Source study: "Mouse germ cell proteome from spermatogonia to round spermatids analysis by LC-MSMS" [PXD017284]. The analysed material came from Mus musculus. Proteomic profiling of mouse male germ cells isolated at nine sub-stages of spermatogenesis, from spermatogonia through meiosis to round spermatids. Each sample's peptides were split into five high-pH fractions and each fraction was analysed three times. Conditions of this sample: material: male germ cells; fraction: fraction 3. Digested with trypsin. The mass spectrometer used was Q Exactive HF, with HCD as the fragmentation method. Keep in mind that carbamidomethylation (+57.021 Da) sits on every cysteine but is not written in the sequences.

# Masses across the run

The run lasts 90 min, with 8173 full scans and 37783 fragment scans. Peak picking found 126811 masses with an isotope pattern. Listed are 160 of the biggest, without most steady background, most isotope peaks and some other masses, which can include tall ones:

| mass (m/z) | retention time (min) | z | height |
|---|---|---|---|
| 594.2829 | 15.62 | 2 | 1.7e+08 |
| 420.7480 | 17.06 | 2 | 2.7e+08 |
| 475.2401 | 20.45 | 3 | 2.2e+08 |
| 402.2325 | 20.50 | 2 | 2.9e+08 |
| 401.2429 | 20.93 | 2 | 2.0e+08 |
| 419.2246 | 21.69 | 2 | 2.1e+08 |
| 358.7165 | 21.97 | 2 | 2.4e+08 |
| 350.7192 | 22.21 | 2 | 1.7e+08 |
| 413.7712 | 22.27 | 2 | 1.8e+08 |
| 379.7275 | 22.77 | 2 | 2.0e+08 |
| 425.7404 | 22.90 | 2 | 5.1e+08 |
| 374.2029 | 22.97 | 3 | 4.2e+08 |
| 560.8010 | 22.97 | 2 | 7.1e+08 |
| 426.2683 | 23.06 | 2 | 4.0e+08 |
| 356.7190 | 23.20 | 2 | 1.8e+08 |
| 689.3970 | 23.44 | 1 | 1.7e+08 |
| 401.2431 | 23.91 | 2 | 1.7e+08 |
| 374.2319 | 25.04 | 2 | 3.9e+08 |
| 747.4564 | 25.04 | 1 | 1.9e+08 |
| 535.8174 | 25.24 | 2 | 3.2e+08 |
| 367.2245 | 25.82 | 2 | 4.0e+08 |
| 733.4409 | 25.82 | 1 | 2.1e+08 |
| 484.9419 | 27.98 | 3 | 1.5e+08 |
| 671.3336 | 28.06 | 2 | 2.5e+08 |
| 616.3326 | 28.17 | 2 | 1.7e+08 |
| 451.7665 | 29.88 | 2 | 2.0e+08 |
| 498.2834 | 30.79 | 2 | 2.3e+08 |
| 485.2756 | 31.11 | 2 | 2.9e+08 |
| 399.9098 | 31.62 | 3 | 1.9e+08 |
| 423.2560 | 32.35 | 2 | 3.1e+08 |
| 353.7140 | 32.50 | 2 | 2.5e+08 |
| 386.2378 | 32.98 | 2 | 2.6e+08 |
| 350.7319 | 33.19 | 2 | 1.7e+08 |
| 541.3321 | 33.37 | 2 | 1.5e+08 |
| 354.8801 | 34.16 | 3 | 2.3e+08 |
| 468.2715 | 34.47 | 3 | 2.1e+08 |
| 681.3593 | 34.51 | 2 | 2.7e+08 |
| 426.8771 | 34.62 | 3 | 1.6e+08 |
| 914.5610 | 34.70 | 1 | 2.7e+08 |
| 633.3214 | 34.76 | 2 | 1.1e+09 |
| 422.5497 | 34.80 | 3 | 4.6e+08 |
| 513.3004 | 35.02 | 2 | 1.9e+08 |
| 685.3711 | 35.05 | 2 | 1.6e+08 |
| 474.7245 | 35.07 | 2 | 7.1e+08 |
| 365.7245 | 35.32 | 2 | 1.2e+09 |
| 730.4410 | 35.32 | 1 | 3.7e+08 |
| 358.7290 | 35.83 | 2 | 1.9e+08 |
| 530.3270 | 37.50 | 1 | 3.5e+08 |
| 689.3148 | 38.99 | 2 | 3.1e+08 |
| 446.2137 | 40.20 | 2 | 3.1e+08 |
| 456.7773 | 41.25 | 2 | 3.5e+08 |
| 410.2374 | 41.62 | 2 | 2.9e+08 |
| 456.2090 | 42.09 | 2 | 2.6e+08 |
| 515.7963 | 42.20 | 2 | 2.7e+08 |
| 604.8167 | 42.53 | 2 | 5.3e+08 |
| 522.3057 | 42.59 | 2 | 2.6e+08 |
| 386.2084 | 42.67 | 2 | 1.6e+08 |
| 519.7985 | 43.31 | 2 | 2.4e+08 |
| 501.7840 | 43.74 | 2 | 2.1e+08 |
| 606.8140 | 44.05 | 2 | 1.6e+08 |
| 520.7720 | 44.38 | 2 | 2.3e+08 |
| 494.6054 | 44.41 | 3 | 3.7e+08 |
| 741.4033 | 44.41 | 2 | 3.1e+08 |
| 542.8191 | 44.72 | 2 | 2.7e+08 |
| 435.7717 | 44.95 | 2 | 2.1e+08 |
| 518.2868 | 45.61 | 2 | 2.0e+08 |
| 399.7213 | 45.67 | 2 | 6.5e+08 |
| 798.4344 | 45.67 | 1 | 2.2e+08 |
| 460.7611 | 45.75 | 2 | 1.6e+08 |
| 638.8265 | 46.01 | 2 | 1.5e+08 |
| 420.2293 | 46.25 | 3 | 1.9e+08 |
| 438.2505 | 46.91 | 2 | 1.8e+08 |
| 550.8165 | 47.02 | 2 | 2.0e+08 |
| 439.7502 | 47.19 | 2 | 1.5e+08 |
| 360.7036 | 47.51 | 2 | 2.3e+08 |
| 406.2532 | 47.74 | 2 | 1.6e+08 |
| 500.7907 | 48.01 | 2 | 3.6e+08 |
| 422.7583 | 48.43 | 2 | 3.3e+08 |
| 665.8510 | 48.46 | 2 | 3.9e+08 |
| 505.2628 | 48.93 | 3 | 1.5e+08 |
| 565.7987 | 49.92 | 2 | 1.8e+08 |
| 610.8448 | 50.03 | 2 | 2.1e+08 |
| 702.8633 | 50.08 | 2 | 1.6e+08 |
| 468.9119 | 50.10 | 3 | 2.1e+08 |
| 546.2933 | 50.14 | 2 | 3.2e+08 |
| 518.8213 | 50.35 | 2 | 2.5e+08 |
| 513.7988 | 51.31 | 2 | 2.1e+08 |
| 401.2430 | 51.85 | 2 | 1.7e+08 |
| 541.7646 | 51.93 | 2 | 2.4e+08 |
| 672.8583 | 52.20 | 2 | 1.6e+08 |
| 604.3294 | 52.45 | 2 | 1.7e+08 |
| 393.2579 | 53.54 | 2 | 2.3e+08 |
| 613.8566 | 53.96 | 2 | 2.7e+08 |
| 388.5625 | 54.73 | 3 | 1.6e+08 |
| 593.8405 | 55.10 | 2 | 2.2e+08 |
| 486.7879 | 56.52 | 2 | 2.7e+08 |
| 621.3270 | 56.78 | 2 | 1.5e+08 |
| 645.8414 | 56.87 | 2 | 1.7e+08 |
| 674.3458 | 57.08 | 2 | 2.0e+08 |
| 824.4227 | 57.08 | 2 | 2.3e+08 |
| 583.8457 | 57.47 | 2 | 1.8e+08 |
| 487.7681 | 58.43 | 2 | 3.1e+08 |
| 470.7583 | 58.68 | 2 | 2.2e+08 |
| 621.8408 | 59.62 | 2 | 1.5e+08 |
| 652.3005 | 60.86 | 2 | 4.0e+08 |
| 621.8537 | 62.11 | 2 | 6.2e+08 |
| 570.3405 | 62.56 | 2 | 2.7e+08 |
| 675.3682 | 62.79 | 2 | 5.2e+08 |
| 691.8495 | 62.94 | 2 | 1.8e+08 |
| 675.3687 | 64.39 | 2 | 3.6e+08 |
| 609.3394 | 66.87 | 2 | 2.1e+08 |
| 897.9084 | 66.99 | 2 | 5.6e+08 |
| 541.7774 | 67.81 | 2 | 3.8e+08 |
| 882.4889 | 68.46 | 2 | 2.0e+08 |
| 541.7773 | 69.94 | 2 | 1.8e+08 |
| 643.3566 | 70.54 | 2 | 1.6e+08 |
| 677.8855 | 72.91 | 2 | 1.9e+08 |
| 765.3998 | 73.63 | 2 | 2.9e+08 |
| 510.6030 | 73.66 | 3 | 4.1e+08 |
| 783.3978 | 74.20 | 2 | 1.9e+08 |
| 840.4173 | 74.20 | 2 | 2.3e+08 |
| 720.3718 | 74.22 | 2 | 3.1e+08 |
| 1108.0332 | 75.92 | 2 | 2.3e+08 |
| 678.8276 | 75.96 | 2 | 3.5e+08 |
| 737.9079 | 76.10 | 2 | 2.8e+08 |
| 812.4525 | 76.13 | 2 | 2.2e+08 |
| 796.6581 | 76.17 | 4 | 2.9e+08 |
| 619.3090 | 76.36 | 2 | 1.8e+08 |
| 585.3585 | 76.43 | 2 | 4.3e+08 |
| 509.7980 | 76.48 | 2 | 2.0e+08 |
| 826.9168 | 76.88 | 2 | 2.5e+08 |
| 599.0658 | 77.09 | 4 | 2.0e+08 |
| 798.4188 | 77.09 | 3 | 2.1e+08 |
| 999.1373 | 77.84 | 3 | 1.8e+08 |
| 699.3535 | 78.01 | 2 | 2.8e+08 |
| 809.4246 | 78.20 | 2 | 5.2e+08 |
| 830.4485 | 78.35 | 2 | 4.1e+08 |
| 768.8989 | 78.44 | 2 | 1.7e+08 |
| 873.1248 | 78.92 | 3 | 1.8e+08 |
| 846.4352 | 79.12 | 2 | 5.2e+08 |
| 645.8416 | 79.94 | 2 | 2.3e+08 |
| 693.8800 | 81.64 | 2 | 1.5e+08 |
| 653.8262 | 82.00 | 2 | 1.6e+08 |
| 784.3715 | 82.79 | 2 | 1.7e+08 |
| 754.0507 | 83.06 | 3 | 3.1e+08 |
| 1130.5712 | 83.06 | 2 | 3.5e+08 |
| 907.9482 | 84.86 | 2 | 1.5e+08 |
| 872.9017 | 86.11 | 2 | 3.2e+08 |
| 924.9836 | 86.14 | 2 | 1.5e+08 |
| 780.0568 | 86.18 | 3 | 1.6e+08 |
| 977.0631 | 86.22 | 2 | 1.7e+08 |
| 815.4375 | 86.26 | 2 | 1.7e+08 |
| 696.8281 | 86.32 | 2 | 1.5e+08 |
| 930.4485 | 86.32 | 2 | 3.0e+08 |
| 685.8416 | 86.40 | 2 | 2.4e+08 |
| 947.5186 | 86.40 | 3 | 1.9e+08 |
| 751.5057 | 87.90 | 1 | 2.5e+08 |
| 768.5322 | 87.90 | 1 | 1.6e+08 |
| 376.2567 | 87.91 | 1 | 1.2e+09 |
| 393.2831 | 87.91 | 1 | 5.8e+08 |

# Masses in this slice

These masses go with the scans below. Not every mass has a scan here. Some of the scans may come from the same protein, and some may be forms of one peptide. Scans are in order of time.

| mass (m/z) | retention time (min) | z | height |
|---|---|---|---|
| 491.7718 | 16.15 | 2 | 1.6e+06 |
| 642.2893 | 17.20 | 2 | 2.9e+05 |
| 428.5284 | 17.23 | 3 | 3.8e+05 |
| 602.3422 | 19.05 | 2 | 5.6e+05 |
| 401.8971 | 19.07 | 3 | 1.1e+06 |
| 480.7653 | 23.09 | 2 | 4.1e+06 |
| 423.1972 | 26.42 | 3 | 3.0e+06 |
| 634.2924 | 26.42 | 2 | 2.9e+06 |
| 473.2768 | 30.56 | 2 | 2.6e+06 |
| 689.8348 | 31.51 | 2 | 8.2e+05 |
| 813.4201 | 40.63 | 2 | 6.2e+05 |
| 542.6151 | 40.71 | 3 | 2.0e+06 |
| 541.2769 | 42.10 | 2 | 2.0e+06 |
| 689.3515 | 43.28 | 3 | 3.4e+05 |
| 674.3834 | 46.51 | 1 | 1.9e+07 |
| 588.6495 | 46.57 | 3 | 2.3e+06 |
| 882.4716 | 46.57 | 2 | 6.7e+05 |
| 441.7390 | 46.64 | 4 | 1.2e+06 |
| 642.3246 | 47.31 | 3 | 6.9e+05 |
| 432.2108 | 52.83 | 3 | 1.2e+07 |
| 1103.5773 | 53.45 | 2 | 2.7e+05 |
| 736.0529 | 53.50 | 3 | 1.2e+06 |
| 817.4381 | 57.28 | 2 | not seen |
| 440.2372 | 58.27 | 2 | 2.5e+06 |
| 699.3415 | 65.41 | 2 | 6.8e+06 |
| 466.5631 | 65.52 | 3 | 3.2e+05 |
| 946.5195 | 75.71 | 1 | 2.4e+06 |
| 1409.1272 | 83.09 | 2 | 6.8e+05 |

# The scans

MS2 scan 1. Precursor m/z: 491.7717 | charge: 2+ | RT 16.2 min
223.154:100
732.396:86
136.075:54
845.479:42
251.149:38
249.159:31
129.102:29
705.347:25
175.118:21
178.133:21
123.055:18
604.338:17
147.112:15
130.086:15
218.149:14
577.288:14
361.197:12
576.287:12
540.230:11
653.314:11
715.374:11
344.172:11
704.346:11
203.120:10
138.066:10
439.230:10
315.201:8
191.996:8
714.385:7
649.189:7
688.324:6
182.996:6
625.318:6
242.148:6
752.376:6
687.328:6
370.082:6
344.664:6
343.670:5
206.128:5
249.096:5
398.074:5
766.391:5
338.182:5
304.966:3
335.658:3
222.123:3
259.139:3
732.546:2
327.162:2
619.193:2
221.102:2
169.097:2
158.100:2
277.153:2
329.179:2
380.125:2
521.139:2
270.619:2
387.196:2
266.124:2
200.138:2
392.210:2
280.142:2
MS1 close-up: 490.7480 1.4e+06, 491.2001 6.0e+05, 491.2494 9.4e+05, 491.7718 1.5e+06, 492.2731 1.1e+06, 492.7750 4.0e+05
Peak labels:
175.118,y1
604.338,y5
732.396,y6
845.479,y7
251.149,b2
259.139,y2-NH3
387.196,y3-NH3
714.385,y6-H2O
715.374,y6-NH3
361.197,b3-H2O
223.154,a2
242.148,internal IQ
329.179,internal IQS
Call: HIQSLQTR
ID confidence: 99%

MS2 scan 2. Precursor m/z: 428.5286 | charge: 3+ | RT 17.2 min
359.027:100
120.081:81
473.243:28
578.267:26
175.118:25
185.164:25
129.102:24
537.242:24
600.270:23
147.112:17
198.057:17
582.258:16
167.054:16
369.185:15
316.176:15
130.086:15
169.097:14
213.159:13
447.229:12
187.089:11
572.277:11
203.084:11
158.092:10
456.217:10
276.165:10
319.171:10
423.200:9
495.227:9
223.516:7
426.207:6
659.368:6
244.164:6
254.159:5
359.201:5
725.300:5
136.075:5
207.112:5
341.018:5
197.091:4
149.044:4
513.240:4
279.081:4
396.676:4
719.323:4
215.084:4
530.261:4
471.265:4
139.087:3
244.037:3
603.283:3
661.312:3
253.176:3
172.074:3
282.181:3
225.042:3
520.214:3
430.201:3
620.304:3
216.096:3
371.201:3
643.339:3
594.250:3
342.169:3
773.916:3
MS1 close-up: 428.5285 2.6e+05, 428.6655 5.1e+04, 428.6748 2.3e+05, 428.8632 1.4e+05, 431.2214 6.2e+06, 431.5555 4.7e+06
Peak labels:
175.118,y1
276.165,y2
423.200,y3
537.242,y4
254.159,b2
369.185,b3
426.207,b4
513.240,b5
600.270,b6
158.092,y1-NH3
359.201,y3-CH4SO
473.243,y4-CH4SO
520.214,y4-NH3
495.227,b5-H2O
582.258,b6-H2O
572.277,a6
120.081,imm F
Call: RPDGSSFNM[Oxidation]TR
ID confidence: 99%

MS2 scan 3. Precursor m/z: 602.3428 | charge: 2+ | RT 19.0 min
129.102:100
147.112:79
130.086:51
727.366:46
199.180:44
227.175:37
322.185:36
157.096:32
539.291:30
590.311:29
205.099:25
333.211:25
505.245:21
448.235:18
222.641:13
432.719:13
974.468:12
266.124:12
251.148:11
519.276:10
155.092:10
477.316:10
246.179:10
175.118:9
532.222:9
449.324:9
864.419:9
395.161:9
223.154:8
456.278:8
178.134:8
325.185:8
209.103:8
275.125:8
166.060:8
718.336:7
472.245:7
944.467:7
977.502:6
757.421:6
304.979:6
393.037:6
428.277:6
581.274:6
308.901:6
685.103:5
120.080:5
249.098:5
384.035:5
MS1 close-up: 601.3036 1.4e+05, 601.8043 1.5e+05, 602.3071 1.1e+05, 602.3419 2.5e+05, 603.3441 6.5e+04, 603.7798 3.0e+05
Peak labels:
147.112,y1
246.179,y2
333.211,y3
448.235,y4
519.276,y5
590.311,y6
727.366,y7
864.419,y8
432.719,y8++
977.502,y9
227.175,b2
477.316,b4
129.102,y1-H2O
130.086,y1-NH3
199.180,a2
449.324,a4
209.103,internal HA
223.154,internal LH-CO
251.148,internal LH
275.125,internal HH
Call: ILLHHAAN[Deamidated]SVK
ID confidence: 98%

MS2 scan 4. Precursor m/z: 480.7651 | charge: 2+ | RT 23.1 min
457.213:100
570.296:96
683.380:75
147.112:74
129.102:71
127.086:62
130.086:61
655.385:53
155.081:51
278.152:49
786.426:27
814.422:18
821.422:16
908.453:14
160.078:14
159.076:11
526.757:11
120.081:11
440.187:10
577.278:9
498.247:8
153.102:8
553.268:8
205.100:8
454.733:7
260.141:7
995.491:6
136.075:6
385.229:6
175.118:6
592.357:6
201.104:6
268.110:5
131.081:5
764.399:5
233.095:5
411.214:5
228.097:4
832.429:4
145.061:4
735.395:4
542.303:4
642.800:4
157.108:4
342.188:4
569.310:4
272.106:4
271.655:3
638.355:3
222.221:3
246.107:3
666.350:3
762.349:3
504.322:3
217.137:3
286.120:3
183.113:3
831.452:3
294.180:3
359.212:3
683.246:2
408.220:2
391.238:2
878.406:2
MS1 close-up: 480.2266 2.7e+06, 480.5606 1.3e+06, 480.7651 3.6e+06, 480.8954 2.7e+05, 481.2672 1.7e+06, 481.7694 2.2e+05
Peak labels:
147.112,y1
278.152,y2
391.238,y3
504.322,y4
342.188,b3
457.213,b4
570.296,b5
683.380,b6
814.422,b7
129.102,y1-H2O
130.086,y1-NH3
260.141,y2-H2O
440.187,b4-NH3
553.268,b5-NH3
666.350,b6-NH3
542.303,a5
655.385,a6
786.426,a7
Call: RGQDLIMK
ID confidence: 99%

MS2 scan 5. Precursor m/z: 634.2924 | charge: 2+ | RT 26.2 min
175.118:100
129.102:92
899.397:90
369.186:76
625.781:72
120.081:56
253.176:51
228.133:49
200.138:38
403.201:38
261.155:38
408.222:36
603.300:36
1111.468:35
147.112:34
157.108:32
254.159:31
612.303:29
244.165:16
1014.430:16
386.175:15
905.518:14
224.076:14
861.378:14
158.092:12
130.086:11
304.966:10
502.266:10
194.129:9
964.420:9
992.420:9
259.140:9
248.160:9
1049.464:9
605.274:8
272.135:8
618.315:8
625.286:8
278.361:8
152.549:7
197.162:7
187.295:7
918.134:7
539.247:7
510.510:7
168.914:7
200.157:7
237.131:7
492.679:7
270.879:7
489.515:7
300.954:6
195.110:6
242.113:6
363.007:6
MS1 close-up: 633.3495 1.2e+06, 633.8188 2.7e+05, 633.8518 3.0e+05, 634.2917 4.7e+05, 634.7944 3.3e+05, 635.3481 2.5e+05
Against scan 2, this peptide measures about 15.99 Da lighter. Recurring here: that scan's b2, b3 and y1.
Peak labels:
175.118,y1
899.397,y8
1014.430,y9
1111.468,y10
254.159,b2
369.186,b3
861.378,b8
992.420,b9
157.108,y1-H2O
158.092,y1-NH3
259.140,y2-NH3
237.131,b2-NH3
964.420,a9
625.286,p-H2O++
625.781,p-NH3++
120.081,imm F
Call: RPDGSSFNMTR
ID confidence: 99%

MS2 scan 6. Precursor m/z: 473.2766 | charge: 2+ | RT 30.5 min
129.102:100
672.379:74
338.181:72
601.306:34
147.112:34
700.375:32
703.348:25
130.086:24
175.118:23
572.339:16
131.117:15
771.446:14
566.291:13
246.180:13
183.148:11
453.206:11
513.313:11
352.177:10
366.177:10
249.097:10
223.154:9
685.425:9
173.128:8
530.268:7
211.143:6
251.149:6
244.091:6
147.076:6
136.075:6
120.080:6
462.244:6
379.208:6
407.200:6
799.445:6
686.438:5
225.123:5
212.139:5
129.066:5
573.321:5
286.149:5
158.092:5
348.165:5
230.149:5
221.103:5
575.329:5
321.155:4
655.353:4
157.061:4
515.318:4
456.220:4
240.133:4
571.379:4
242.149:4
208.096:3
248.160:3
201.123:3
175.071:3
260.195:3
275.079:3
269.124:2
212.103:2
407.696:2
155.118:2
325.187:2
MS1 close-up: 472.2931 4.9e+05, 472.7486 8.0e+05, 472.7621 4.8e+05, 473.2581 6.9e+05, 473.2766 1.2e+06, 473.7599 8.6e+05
Peak labels:
147.112,y1
246.180,y2
286.149,b2
530.268,b4
601.306,b5
700.375,b6
799.445,b7
129.102,y1-H2O
130.086,y1-NH3
269.124,b2-NH3
366.177,b3-NH3
672.379,a6
771.446,a7
120.080,imm F
Call: REPFAVVK
ID confidence: 99%

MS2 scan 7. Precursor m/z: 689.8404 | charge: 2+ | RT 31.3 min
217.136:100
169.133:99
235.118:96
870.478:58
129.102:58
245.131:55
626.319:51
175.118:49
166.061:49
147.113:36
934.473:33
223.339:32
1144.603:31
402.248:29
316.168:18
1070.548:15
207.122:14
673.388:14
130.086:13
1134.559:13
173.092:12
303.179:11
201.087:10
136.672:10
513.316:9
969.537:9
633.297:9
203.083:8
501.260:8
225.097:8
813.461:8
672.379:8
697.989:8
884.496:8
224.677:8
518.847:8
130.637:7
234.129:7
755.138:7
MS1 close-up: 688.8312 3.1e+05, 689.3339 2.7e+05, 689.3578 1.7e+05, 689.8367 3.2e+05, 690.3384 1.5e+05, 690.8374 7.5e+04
Peak labels:
175.118,y1
303.179,y2
402.248,y3
673.388,y6
934.473,y9
1134.559,y11
633.297,y12++
245.131,b2
316.168,b3
870.478,y9-CH4SO
1070.548,y11-CH4SO
217.136,a2
Call: LMAEGGM[Oxidation]TAVVQR
ID confidence: 99%

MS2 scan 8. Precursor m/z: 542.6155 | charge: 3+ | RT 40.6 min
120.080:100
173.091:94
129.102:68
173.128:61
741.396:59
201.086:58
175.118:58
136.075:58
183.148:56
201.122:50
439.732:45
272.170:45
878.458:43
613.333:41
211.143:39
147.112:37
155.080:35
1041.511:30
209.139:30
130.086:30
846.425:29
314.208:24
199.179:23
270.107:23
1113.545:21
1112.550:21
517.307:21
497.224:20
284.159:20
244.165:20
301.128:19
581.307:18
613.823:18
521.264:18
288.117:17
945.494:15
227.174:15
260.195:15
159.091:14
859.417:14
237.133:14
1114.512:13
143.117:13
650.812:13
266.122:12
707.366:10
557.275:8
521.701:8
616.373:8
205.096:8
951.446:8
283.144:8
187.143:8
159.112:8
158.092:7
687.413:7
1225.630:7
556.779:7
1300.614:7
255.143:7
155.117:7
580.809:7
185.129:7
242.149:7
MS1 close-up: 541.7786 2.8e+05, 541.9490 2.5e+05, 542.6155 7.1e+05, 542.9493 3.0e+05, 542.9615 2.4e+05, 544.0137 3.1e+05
Peak labels:
175.118,y1
272.170,y2
613.333,y5
741.396,y6
878.458,y7
439.732,y7++
1041.511,y8
521.264,y8++
1112.550,y9
556.779,y9++
1225.630,y10
201.086,b2
288.117,b3
158.092,y1-NH3
255.143,y2-NH3
270.107,b3-H2O
173.091,a2
314.208,internal SIL
136.075,imm Y
1113.545,y9 isotope
Call: AESILAYHQQNVPR
ID confidence: 99%

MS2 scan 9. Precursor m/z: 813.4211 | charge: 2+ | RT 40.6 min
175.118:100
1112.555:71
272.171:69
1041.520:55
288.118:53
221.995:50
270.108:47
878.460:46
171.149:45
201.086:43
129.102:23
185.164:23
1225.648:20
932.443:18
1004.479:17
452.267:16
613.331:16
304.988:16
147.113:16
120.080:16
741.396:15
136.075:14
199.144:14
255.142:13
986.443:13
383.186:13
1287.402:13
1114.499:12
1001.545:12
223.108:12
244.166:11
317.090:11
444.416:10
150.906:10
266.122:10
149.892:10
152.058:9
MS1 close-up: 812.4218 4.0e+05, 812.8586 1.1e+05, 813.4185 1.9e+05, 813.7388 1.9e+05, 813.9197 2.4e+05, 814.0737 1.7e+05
Same neutral mass as scan 8, in a different charge state and at about the same time. Shared peaks include that scan's b3, y1, y2, y6, y7, y8, y9 and y10.
Peak labels:
175.118,y1
272.171,y2
741.396,y6
878.460,y7
1041.520,y8
1112.555,y9
1225.648,y10
201.086,b2
288.118,b3
255.142,y2-NH3
270.108,b3-H2O
266.122,internal HQ
136.075,imm Y
Call: AESILAYHQQNVPR
ID confidence: 99%

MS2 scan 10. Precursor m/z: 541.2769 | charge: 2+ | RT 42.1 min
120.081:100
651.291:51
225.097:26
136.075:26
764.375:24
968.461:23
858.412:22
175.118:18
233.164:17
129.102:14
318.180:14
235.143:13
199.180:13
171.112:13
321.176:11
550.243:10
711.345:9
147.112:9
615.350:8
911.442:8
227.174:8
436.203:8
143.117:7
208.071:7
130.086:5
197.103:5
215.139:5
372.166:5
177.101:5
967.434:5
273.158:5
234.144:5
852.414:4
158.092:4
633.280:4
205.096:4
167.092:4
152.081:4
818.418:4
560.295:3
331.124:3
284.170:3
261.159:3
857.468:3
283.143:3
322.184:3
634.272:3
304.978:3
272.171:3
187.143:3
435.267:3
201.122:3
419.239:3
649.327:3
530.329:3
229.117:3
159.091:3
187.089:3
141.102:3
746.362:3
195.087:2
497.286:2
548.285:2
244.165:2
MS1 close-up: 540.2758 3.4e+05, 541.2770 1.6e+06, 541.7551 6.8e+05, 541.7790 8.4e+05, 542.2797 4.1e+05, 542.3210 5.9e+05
Peak labels:
147.112,y1
234.144,y2
321.176,y3
436.203,y4
550.243,y5
651.291,y6
764.375,y7
911.442,y8
968.461,y9
171.112,b2
318.180,b3
129.102,y1-H2O
130.086,y1-NH3
633.280,y6-H2O
634.272,y6-NH3
746.362,y7-H2O
143.117,a2
177.101,internal GF-CO
187.143,internal IT-CO
205.096,internal GF
215.139,internal IT
233.164,internal FI-CO
261.159,internal FI
331.124,internal TNN[Deamidated]
120.081,imm F
Call: LGFITNN[Deamidated]SSK
ID confidence: 98%

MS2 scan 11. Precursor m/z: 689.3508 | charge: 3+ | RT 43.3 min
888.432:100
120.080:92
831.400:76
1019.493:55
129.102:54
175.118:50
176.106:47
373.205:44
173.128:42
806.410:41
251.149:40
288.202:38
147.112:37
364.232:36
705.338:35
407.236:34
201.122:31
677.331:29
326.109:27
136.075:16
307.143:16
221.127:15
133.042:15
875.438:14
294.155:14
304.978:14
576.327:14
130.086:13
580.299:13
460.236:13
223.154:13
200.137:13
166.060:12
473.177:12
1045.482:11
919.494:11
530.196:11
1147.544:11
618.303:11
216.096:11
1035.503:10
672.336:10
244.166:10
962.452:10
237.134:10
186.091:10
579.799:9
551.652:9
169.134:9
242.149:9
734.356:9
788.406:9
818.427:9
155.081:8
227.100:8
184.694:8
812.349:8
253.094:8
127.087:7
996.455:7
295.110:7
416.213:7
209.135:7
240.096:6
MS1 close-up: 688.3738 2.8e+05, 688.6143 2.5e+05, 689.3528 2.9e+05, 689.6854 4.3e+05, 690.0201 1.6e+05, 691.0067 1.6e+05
Peak labels:
147.112,y1
373.205,y3
460.236,y4
618.303,y6
705.338,y7
818.427,y8
875.438,y9
1019.493,y11
1147.544,y12
237.134,b2
294.155,b3
407.236,b4
806.410,b8
919.494,b9
129.102,y1-H2O
130.086,y1-NH3
788.406,b8-H2O
209.135,a2
416.213,internal STNL
Call: VHGLPSTNLQGSGLSTGSPEK
ID confidence: 99%

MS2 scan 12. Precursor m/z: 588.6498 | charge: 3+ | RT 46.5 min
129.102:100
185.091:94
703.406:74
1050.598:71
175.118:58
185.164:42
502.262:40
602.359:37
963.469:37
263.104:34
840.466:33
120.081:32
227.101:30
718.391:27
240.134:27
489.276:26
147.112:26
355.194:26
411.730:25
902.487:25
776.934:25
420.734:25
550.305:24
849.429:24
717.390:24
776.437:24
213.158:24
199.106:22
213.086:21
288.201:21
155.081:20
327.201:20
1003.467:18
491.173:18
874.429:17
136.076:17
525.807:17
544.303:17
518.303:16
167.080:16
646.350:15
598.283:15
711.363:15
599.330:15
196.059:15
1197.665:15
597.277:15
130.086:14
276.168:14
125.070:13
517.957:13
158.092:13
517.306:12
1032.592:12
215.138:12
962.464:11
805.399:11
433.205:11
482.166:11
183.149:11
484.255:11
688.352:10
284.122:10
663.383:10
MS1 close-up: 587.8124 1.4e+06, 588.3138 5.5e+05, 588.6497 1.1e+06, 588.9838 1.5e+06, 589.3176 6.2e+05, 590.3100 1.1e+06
Peak labels:
175.118,y1
489.276,y4
602.359,y5
703.406,y6
840.466,y7
420.734,y7++
1050.598,y9
525.807,y9++
1197.665,y10
599.330,y10++
663.383,y11++
776.437,y13++
517.957,y13+++
550.305,y14+++
213.086,b2
158.092,y1-NH3
411.730,y7-H2O++
1032.592,y9-H2O
185.091,a2
355.194,internal PEK
502.262,internal PEKF
120.081,imm F
776.934,y13++ isotope
Call: DPPEKFPLHTINTVR
ID confidence: 99%

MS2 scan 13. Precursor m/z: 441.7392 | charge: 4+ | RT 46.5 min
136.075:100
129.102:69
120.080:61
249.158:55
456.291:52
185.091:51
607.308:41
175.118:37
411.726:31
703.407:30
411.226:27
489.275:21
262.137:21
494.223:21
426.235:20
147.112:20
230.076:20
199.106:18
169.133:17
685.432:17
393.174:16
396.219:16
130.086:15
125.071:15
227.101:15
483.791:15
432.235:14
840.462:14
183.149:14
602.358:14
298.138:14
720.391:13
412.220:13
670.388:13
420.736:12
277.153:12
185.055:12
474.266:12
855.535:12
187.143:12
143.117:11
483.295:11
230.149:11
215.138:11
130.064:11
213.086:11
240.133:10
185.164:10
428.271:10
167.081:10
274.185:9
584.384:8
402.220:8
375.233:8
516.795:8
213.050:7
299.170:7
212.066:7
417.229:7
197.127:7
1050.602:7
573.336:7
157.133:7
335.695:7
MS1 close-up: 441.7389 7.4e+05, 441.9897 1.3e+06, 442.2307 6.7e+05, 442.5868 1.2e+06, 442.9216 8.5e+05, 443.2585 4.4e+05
The same neutral mass as scan 12, at another charge and at about the same time. Recurring here: scan 12's b2, y1, y4, y5, y6, y7, y7++ and y9.
Peak labels:
175.118,y1
274.185,y2
375.233,y3
489.275,y4
602.358,y5
703.407,y6
840.462,y7
420.736,y7++
1050.602,y9
213.086,b2
411.726,y7-H2O++
412.220,y7-NH3++
516.795,y9-H2O++
185.091,a2
120.080,imm F
Call: DPPEKFPLHTINTVR
ID confidence: 99%

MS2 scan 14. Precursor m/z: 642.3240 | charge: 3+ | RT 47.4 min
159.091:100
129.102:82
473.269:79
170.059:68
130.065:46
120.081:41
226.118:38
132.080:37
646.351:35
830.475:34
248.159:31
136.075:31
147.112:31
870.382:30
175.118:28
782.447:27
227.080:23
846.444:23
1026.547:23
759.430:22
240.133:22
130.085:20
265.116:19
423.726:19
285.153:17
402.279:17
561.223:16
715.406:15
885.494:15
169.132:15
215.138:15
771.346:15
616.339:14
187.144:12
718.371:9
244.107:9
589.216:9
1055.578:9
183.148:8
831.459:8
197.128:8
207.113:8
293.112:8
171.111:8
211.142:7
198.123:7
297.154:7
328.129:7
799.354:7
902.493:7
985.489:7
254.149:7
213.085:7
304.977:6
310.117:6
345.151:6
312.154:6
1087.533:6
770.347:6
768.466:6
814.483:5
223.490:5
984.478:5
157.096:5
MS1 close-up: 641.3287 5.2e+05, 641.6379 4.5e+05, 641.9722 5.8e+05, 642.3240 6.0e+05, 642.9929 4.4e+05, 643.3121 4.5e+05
Peak labels:
175.118,y1
402.279,y3
646.351,y5
759.430,y6
830.475,y7
1055.578,y9
589.216,b5
799.354,b7
870.382,b8
561.223,a5
120.081,imm F
Call: SCFGHPLAPQALEDVKR
ID confidence: 99%

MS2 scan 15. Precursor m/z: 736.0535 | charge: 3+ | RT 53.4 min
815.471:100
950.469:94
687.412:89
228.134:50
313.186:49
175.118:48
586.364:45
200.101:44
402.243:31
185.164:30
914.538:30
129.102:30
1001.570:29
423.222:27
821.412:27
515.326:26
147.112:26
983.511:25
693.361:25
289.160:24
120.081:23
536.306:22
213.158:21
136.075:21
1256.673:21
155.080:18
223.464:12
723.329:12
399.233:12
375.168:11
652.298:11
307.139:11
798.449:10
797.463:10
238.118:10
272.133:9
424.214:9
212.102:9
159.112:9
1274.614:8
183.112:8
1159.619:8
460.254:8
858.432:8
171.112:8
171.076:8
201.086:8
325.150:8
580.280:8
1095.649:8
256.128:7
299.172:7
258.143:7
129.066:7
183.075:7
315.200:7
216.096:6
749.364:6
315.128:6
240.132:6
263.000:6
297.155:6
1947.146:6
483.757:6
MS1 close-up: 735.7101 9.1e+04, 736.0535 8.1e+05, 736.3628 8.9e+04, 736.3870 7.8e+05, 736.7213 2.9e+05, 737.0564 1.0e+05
Peak labels:
175.118,y1
289.160,y2
402.243,y3
515.326,y4
586.364,y5
687.412,y6
815.471,y7
914.538,y8
1001.570,y9
1256.673,y12
129.066,b2
228.134,b3
299.172,b4
580.280,b7
693.361,b8
821.412,b9
950.469,b10
272.133,y2-NH3
797.463,y7-H2O
798.449,y7-NH3
399.233,y7-H2O++
1274.614,b14-H2O
155.080,internal PG
171.112,internal AV
216.096,internal ASG
238.118,internal PGT-H2O
240.132,internal VAS-H2O
256.128,internal PGT
258.143,internal VAS
Call: GAVASGHLQEPGTSVQTALLNR
ID confidence: 99%

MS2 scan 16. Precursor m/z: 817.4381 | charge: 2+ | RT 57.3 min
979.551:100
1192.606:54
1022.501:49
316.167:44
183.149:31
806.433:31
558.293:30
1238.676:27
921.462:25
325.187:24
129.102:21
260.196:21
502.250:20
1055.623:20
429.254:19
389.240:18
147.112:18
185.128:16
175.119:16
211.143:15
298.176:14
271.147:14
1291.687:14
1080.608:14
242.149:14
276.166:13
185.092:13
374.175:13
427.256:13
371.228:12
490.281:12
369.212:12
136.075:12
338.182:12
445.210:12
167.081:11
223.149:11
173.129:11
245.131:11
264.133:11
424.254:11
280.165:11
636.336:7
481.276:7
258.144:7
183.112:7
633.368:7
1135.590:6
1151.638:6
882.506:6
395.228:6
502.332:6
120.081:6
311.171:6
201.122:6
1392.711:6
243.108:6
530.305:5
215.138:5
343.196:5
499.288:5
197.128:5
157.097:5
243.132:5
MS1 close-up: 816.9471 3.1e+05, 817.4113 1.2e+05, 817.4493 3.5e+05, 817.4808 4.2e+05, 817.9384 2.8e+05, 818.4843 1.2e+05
Peak labels:
175.119,y1
806.433,y8
921.462,y9
1022.501,y10
1135.590,y11
1192.606,y12
1291.687,y13
1392.711,y14
242.149,b3
343.196,b4
499.288,b6
325.187,b4-H2O
424.254,b5-H2O
481.276,b6-H2O
258.144,internal TVG
371.228,internal LTVG
Call: GALTVGITN[Deamidated]TVGSSISR
ID confidence: 99%

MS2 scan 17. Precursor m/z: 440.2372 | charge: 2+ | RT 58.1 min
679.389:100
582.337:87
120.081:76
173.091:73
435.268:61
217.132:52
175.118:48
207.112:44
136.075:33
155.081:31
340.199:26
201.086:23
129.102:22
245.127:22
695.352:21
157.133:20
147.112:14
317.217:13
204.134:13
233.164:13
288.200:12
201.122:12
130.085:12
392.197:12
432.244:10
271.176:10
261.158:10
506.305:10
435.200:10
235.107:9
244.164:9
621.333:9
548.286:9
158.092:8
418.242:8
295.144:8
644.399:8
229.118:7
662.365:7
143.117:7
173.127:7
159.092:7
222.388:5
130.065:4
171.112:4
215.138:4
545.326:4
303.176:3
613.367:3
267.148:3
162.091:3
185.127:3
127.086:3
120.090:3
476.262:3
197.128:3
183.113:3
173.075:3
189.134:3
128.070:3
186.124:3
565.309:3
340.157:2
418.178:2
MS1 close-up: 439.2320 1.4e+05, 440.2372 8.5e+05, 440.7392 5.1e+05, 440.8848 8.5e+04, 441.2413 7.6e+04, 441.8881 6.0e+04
Peak labels:
175.118,y1
288.200,y2
435.268,y3
582.337,y4
679.389,y5
340.199,y5++
201.086,b2
158.092,y1-NH3
271.176,y2-NH3
418.242,y3-NH3
565.309,y4-NH3
662.365,y5-NH3
173.091,a2
217.132,internal PF-CO
233.164,internal FI-CO
245.127,internal PF
261.158,internal FI
267.148,internal FF-CO
295.144,internal FF
392.197,internal PFF
120.081,imm F
Call: AEPFFIR
ID confidence: 99%

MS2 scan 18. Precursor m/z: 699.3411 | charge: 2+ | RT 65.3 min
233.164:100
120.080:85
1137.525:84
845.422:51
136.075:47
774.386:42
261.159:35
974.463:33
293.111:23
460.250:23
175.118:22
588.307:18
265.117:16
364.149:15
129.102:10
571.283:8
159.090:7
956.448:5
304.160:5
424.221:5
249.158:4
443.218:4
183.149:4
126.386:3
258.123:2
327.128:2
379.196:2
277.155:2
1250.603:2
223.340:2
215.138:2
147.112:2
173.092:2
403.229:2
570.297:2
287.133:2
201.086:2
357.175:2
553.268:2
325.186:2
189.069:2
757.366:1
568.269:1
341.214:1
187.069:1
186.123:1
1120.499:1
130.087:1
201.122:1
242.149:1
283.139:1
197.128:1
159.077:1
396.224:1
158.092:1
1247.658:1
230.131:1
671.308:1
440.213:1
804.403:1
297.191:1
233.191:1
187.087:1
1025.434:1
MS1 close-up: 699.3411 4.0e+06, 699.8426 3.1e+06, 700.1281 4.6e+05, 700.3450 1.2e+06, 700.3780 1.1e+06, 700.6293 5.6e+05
Peak labels:
175.118,y1
304.160,y2
403.229,y3
460.250,y4
588.307,y5
774.386,y6
845.422,y7
974.463,y8
1137.525,y9
1250.603,y10
261.159,b2
424.221,b3
553.268,b4
158.092,y1-NH3
287.133,y2-NH3
443.218,y4-NH3
570.297,y5-H2O
571.283,y5-NH3
757.366,y6-NH3
956.448,y8-H2O
1120.499,y9-NH3
233.164,a2
396.224,a3
173.092,internal EA-CO
201.086,internal EA
249.158,internal IY-CO
258.123,internal AW
265.117,internal YE-CO
277.155,internal IY
293.111,internal YE
364.149,internal YEA
120.080,imm F
136.075,imm Y
159.090,imm W
Call: FIYEAWQGVER
ID confidence: 99%

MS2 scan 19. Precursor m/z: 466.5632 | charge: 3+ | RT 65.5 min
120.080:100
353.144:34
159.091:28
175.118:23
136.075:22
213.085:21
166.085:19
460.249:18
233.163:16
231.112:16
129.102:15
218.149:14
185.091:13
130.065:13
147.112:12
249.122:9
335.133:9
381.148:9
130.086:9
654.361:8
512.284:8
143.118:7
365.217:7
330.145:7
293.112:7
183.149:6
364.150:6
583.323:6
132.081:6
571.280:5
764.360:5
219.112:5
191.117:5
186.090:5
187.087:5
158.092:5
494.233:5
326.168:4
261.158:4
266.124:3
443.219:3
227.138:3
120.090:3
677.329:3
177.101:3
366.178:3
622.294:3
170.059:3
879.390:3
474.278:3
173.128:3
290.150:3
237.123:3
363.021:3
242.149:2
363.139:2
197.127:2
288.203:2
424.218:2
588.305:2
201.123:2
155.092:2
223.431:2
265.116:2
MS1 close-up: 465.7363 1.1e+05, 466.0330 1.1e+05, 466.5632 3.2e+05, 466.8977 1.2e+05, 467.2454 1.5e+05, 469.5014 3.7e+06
Same neutral mass as scan 18, in a different charge state and at about the same time. Shared peaks include that scan's b2, b3, y1, y4 and y5.
Peak labels:
175.118,y1
460.249,y4
588.305,y5
261.158,b2
424.218,b3
158.092,y1-NH3
443.219,y4-NH3
571.280,y5-NH3
233.163,a2
364.150,internal YEA
120.080,imm F
136.075,imm Y
159.091,imm W
Call: FIYEAWQGVER
ID confidence: 98%

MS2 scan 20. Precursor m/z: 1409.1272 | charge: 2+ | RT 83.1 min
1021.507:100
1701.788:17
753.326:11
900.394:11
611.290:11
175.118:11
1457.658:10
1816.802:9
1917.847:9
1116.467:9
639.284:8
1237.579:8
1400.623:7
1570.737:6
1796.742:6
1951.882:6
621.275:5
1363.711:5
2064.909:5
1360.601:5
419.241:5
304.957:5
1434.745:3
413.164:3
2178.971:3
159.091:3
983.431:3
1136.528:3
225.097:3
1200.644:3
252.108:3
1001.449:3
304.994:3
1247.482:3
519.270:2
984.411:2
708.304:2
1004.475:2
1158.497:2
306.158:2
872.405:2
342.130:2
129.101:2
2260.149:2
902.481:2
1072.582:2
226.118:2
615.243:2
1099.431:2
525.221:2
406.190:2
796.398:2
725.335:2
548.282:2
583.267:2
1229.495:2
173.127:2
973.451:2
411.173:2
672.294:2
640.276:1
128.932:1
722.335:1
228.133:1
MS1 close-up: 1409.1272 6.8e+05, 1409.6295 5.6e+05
Peak labels:
175.118,y1
306.158,y2
419.241,y3
548.282,y4
796.398,y6
1021.507,y8
1136.528,y9
1237.579,y10
1457.658,y12
1570.737,y13
1701.788,y14
1816.802,y15
1917.847,y16
2064.909,y17
2178.971,y18
639.284,b5
753.326,b6
900.394,b7
1001.449,b8
1116.467,b9
1360.601,b11
1796.742,b15
1004.475,y8-NH3
621.275,b5-H2O
983.431,b8-H2O
984.411,b8-NH3
1099.431,b9-NH3
1229.495,b10-H2O
611.290,a5
725.335,a6
973.451,a8
1400.623,p-NH3++
225.097,internal SH
226.118,internal PQ
252.108,internal HN
411.173,internal WSH
159.091,imm W
Call: LDWSHNFTN[Deamidated]MLGYTDPQFTELMR
ID confidence: 99%

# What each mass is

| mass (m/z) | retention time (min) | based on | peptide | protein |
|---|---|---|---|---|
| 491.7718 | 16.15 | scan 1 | HIQSLQTR | Cntrob |
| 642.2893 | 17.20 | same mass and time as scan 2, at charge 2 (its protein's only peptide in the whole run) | RPDGSSFNM[Oxidation]TR | Aldoa (rests on one peptide) |
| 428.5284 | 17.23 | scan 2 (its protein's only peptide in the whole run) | RPDGSSFNM[Oxidation]TR | Aldoa (rests on one peptide) |
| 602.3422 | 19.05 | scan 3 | ILLHHAAN[Deamidated]SVK | Aldh5a1 |
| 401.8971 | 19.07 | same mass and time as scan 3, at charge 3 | ILLHHAAN[Deamidated]SVK | Aldh5a1 |
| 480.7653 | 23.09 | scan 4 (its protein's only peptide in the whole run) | RGQDLIMK | Dnaja4 (rests on one peptide) |
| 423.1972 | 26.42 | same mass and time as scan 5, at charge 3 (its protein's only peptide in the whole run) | RPDGSSFNMTR | Aldoa (rests on one peptide) |
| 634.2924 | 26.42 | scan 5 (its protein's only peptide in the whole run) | RPDGSSFNMTR | Aldoa (rests on one peptide) |
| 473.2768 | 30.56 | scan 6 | REPFAVVK | Ambra1 |
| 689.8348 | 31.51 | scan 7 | LMAEGGM[Oxidation]TAVVQR | Ambra1 |
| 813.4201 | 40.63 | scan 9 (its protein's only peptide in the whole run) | AESILAYHQQNVPR | Bcl9l (rests on one peptide) |
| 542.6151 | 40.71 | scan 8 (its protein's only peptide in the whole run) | AESILAYHQQNVPR | Bcl9l (rests on one peptide) |
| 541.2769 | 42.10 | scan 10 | LGFITNN[Deamidated]SSK | Pgp |
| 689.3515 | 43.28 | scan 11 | VHGLPSTNLQGSGLSTGSPEK | Cntrob |
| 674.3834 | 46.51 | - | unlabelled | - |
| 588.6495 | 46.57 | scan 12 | DPPEKFPLHTINTVR | Rhot2 |
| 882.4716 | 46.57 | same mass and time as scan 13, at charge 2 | DPPEKFPLHTINTVR | Rhot2 |
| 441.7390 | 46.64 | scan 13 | DPPEKFPLHTINTVR | Rhot2 |
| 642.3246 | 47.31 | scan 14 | SCFGHPLAPQALEDVKR | Rhot2 |
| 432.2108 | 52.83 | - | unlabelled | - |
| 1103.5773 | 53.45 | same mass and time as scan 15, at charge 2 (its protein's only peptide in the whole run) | GAVASGHLQEPGTSVQTALLNR | Aftph (rests on one peptide) |
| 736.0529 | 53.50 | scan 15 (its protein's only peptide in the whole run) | GAVASGHLQEPGTSVQTALLNR | Aftph (rests on one peptide) |
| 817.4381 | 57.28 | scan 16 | GALTVGITN[Deamidated]TVGSSISR | Gfpt1 (or a close relative) |
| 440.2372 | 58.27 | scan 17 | AEPFFIR | Myo9b |
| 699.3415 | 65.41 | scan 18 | FIYEAWQGVER | Mcrip1 |
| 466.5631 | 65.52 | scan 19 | FIYEAWQGVER | Mcrip1 |
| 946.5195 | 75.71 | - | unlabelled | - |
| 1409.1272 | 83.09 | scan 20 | LDWSHNFTN[Deamidated]MLGYTDPQFTELMR | Cs |

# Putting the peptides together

- Scans 1 and 11: 2 peptides of Centrobin (Cntrob, Q8CB62). These scans cover residues 198-205 and 765-785 of its 887 residues.
- Scans 6 and 7: 2 peptides of Activating molecule in BECN1-regulated autophagy protein 1 (Ambra1, A2AH22). These scans cover residues 168-175 and 1155-1167 of its 1300 residues.
- Scans 12, 13 and 14: 2 peptides of Mitochondrial Rho GTPase 2 (Rhot2, Q8JZN7). These scans cover residues 215-231 and 447-461 of its 620 residues.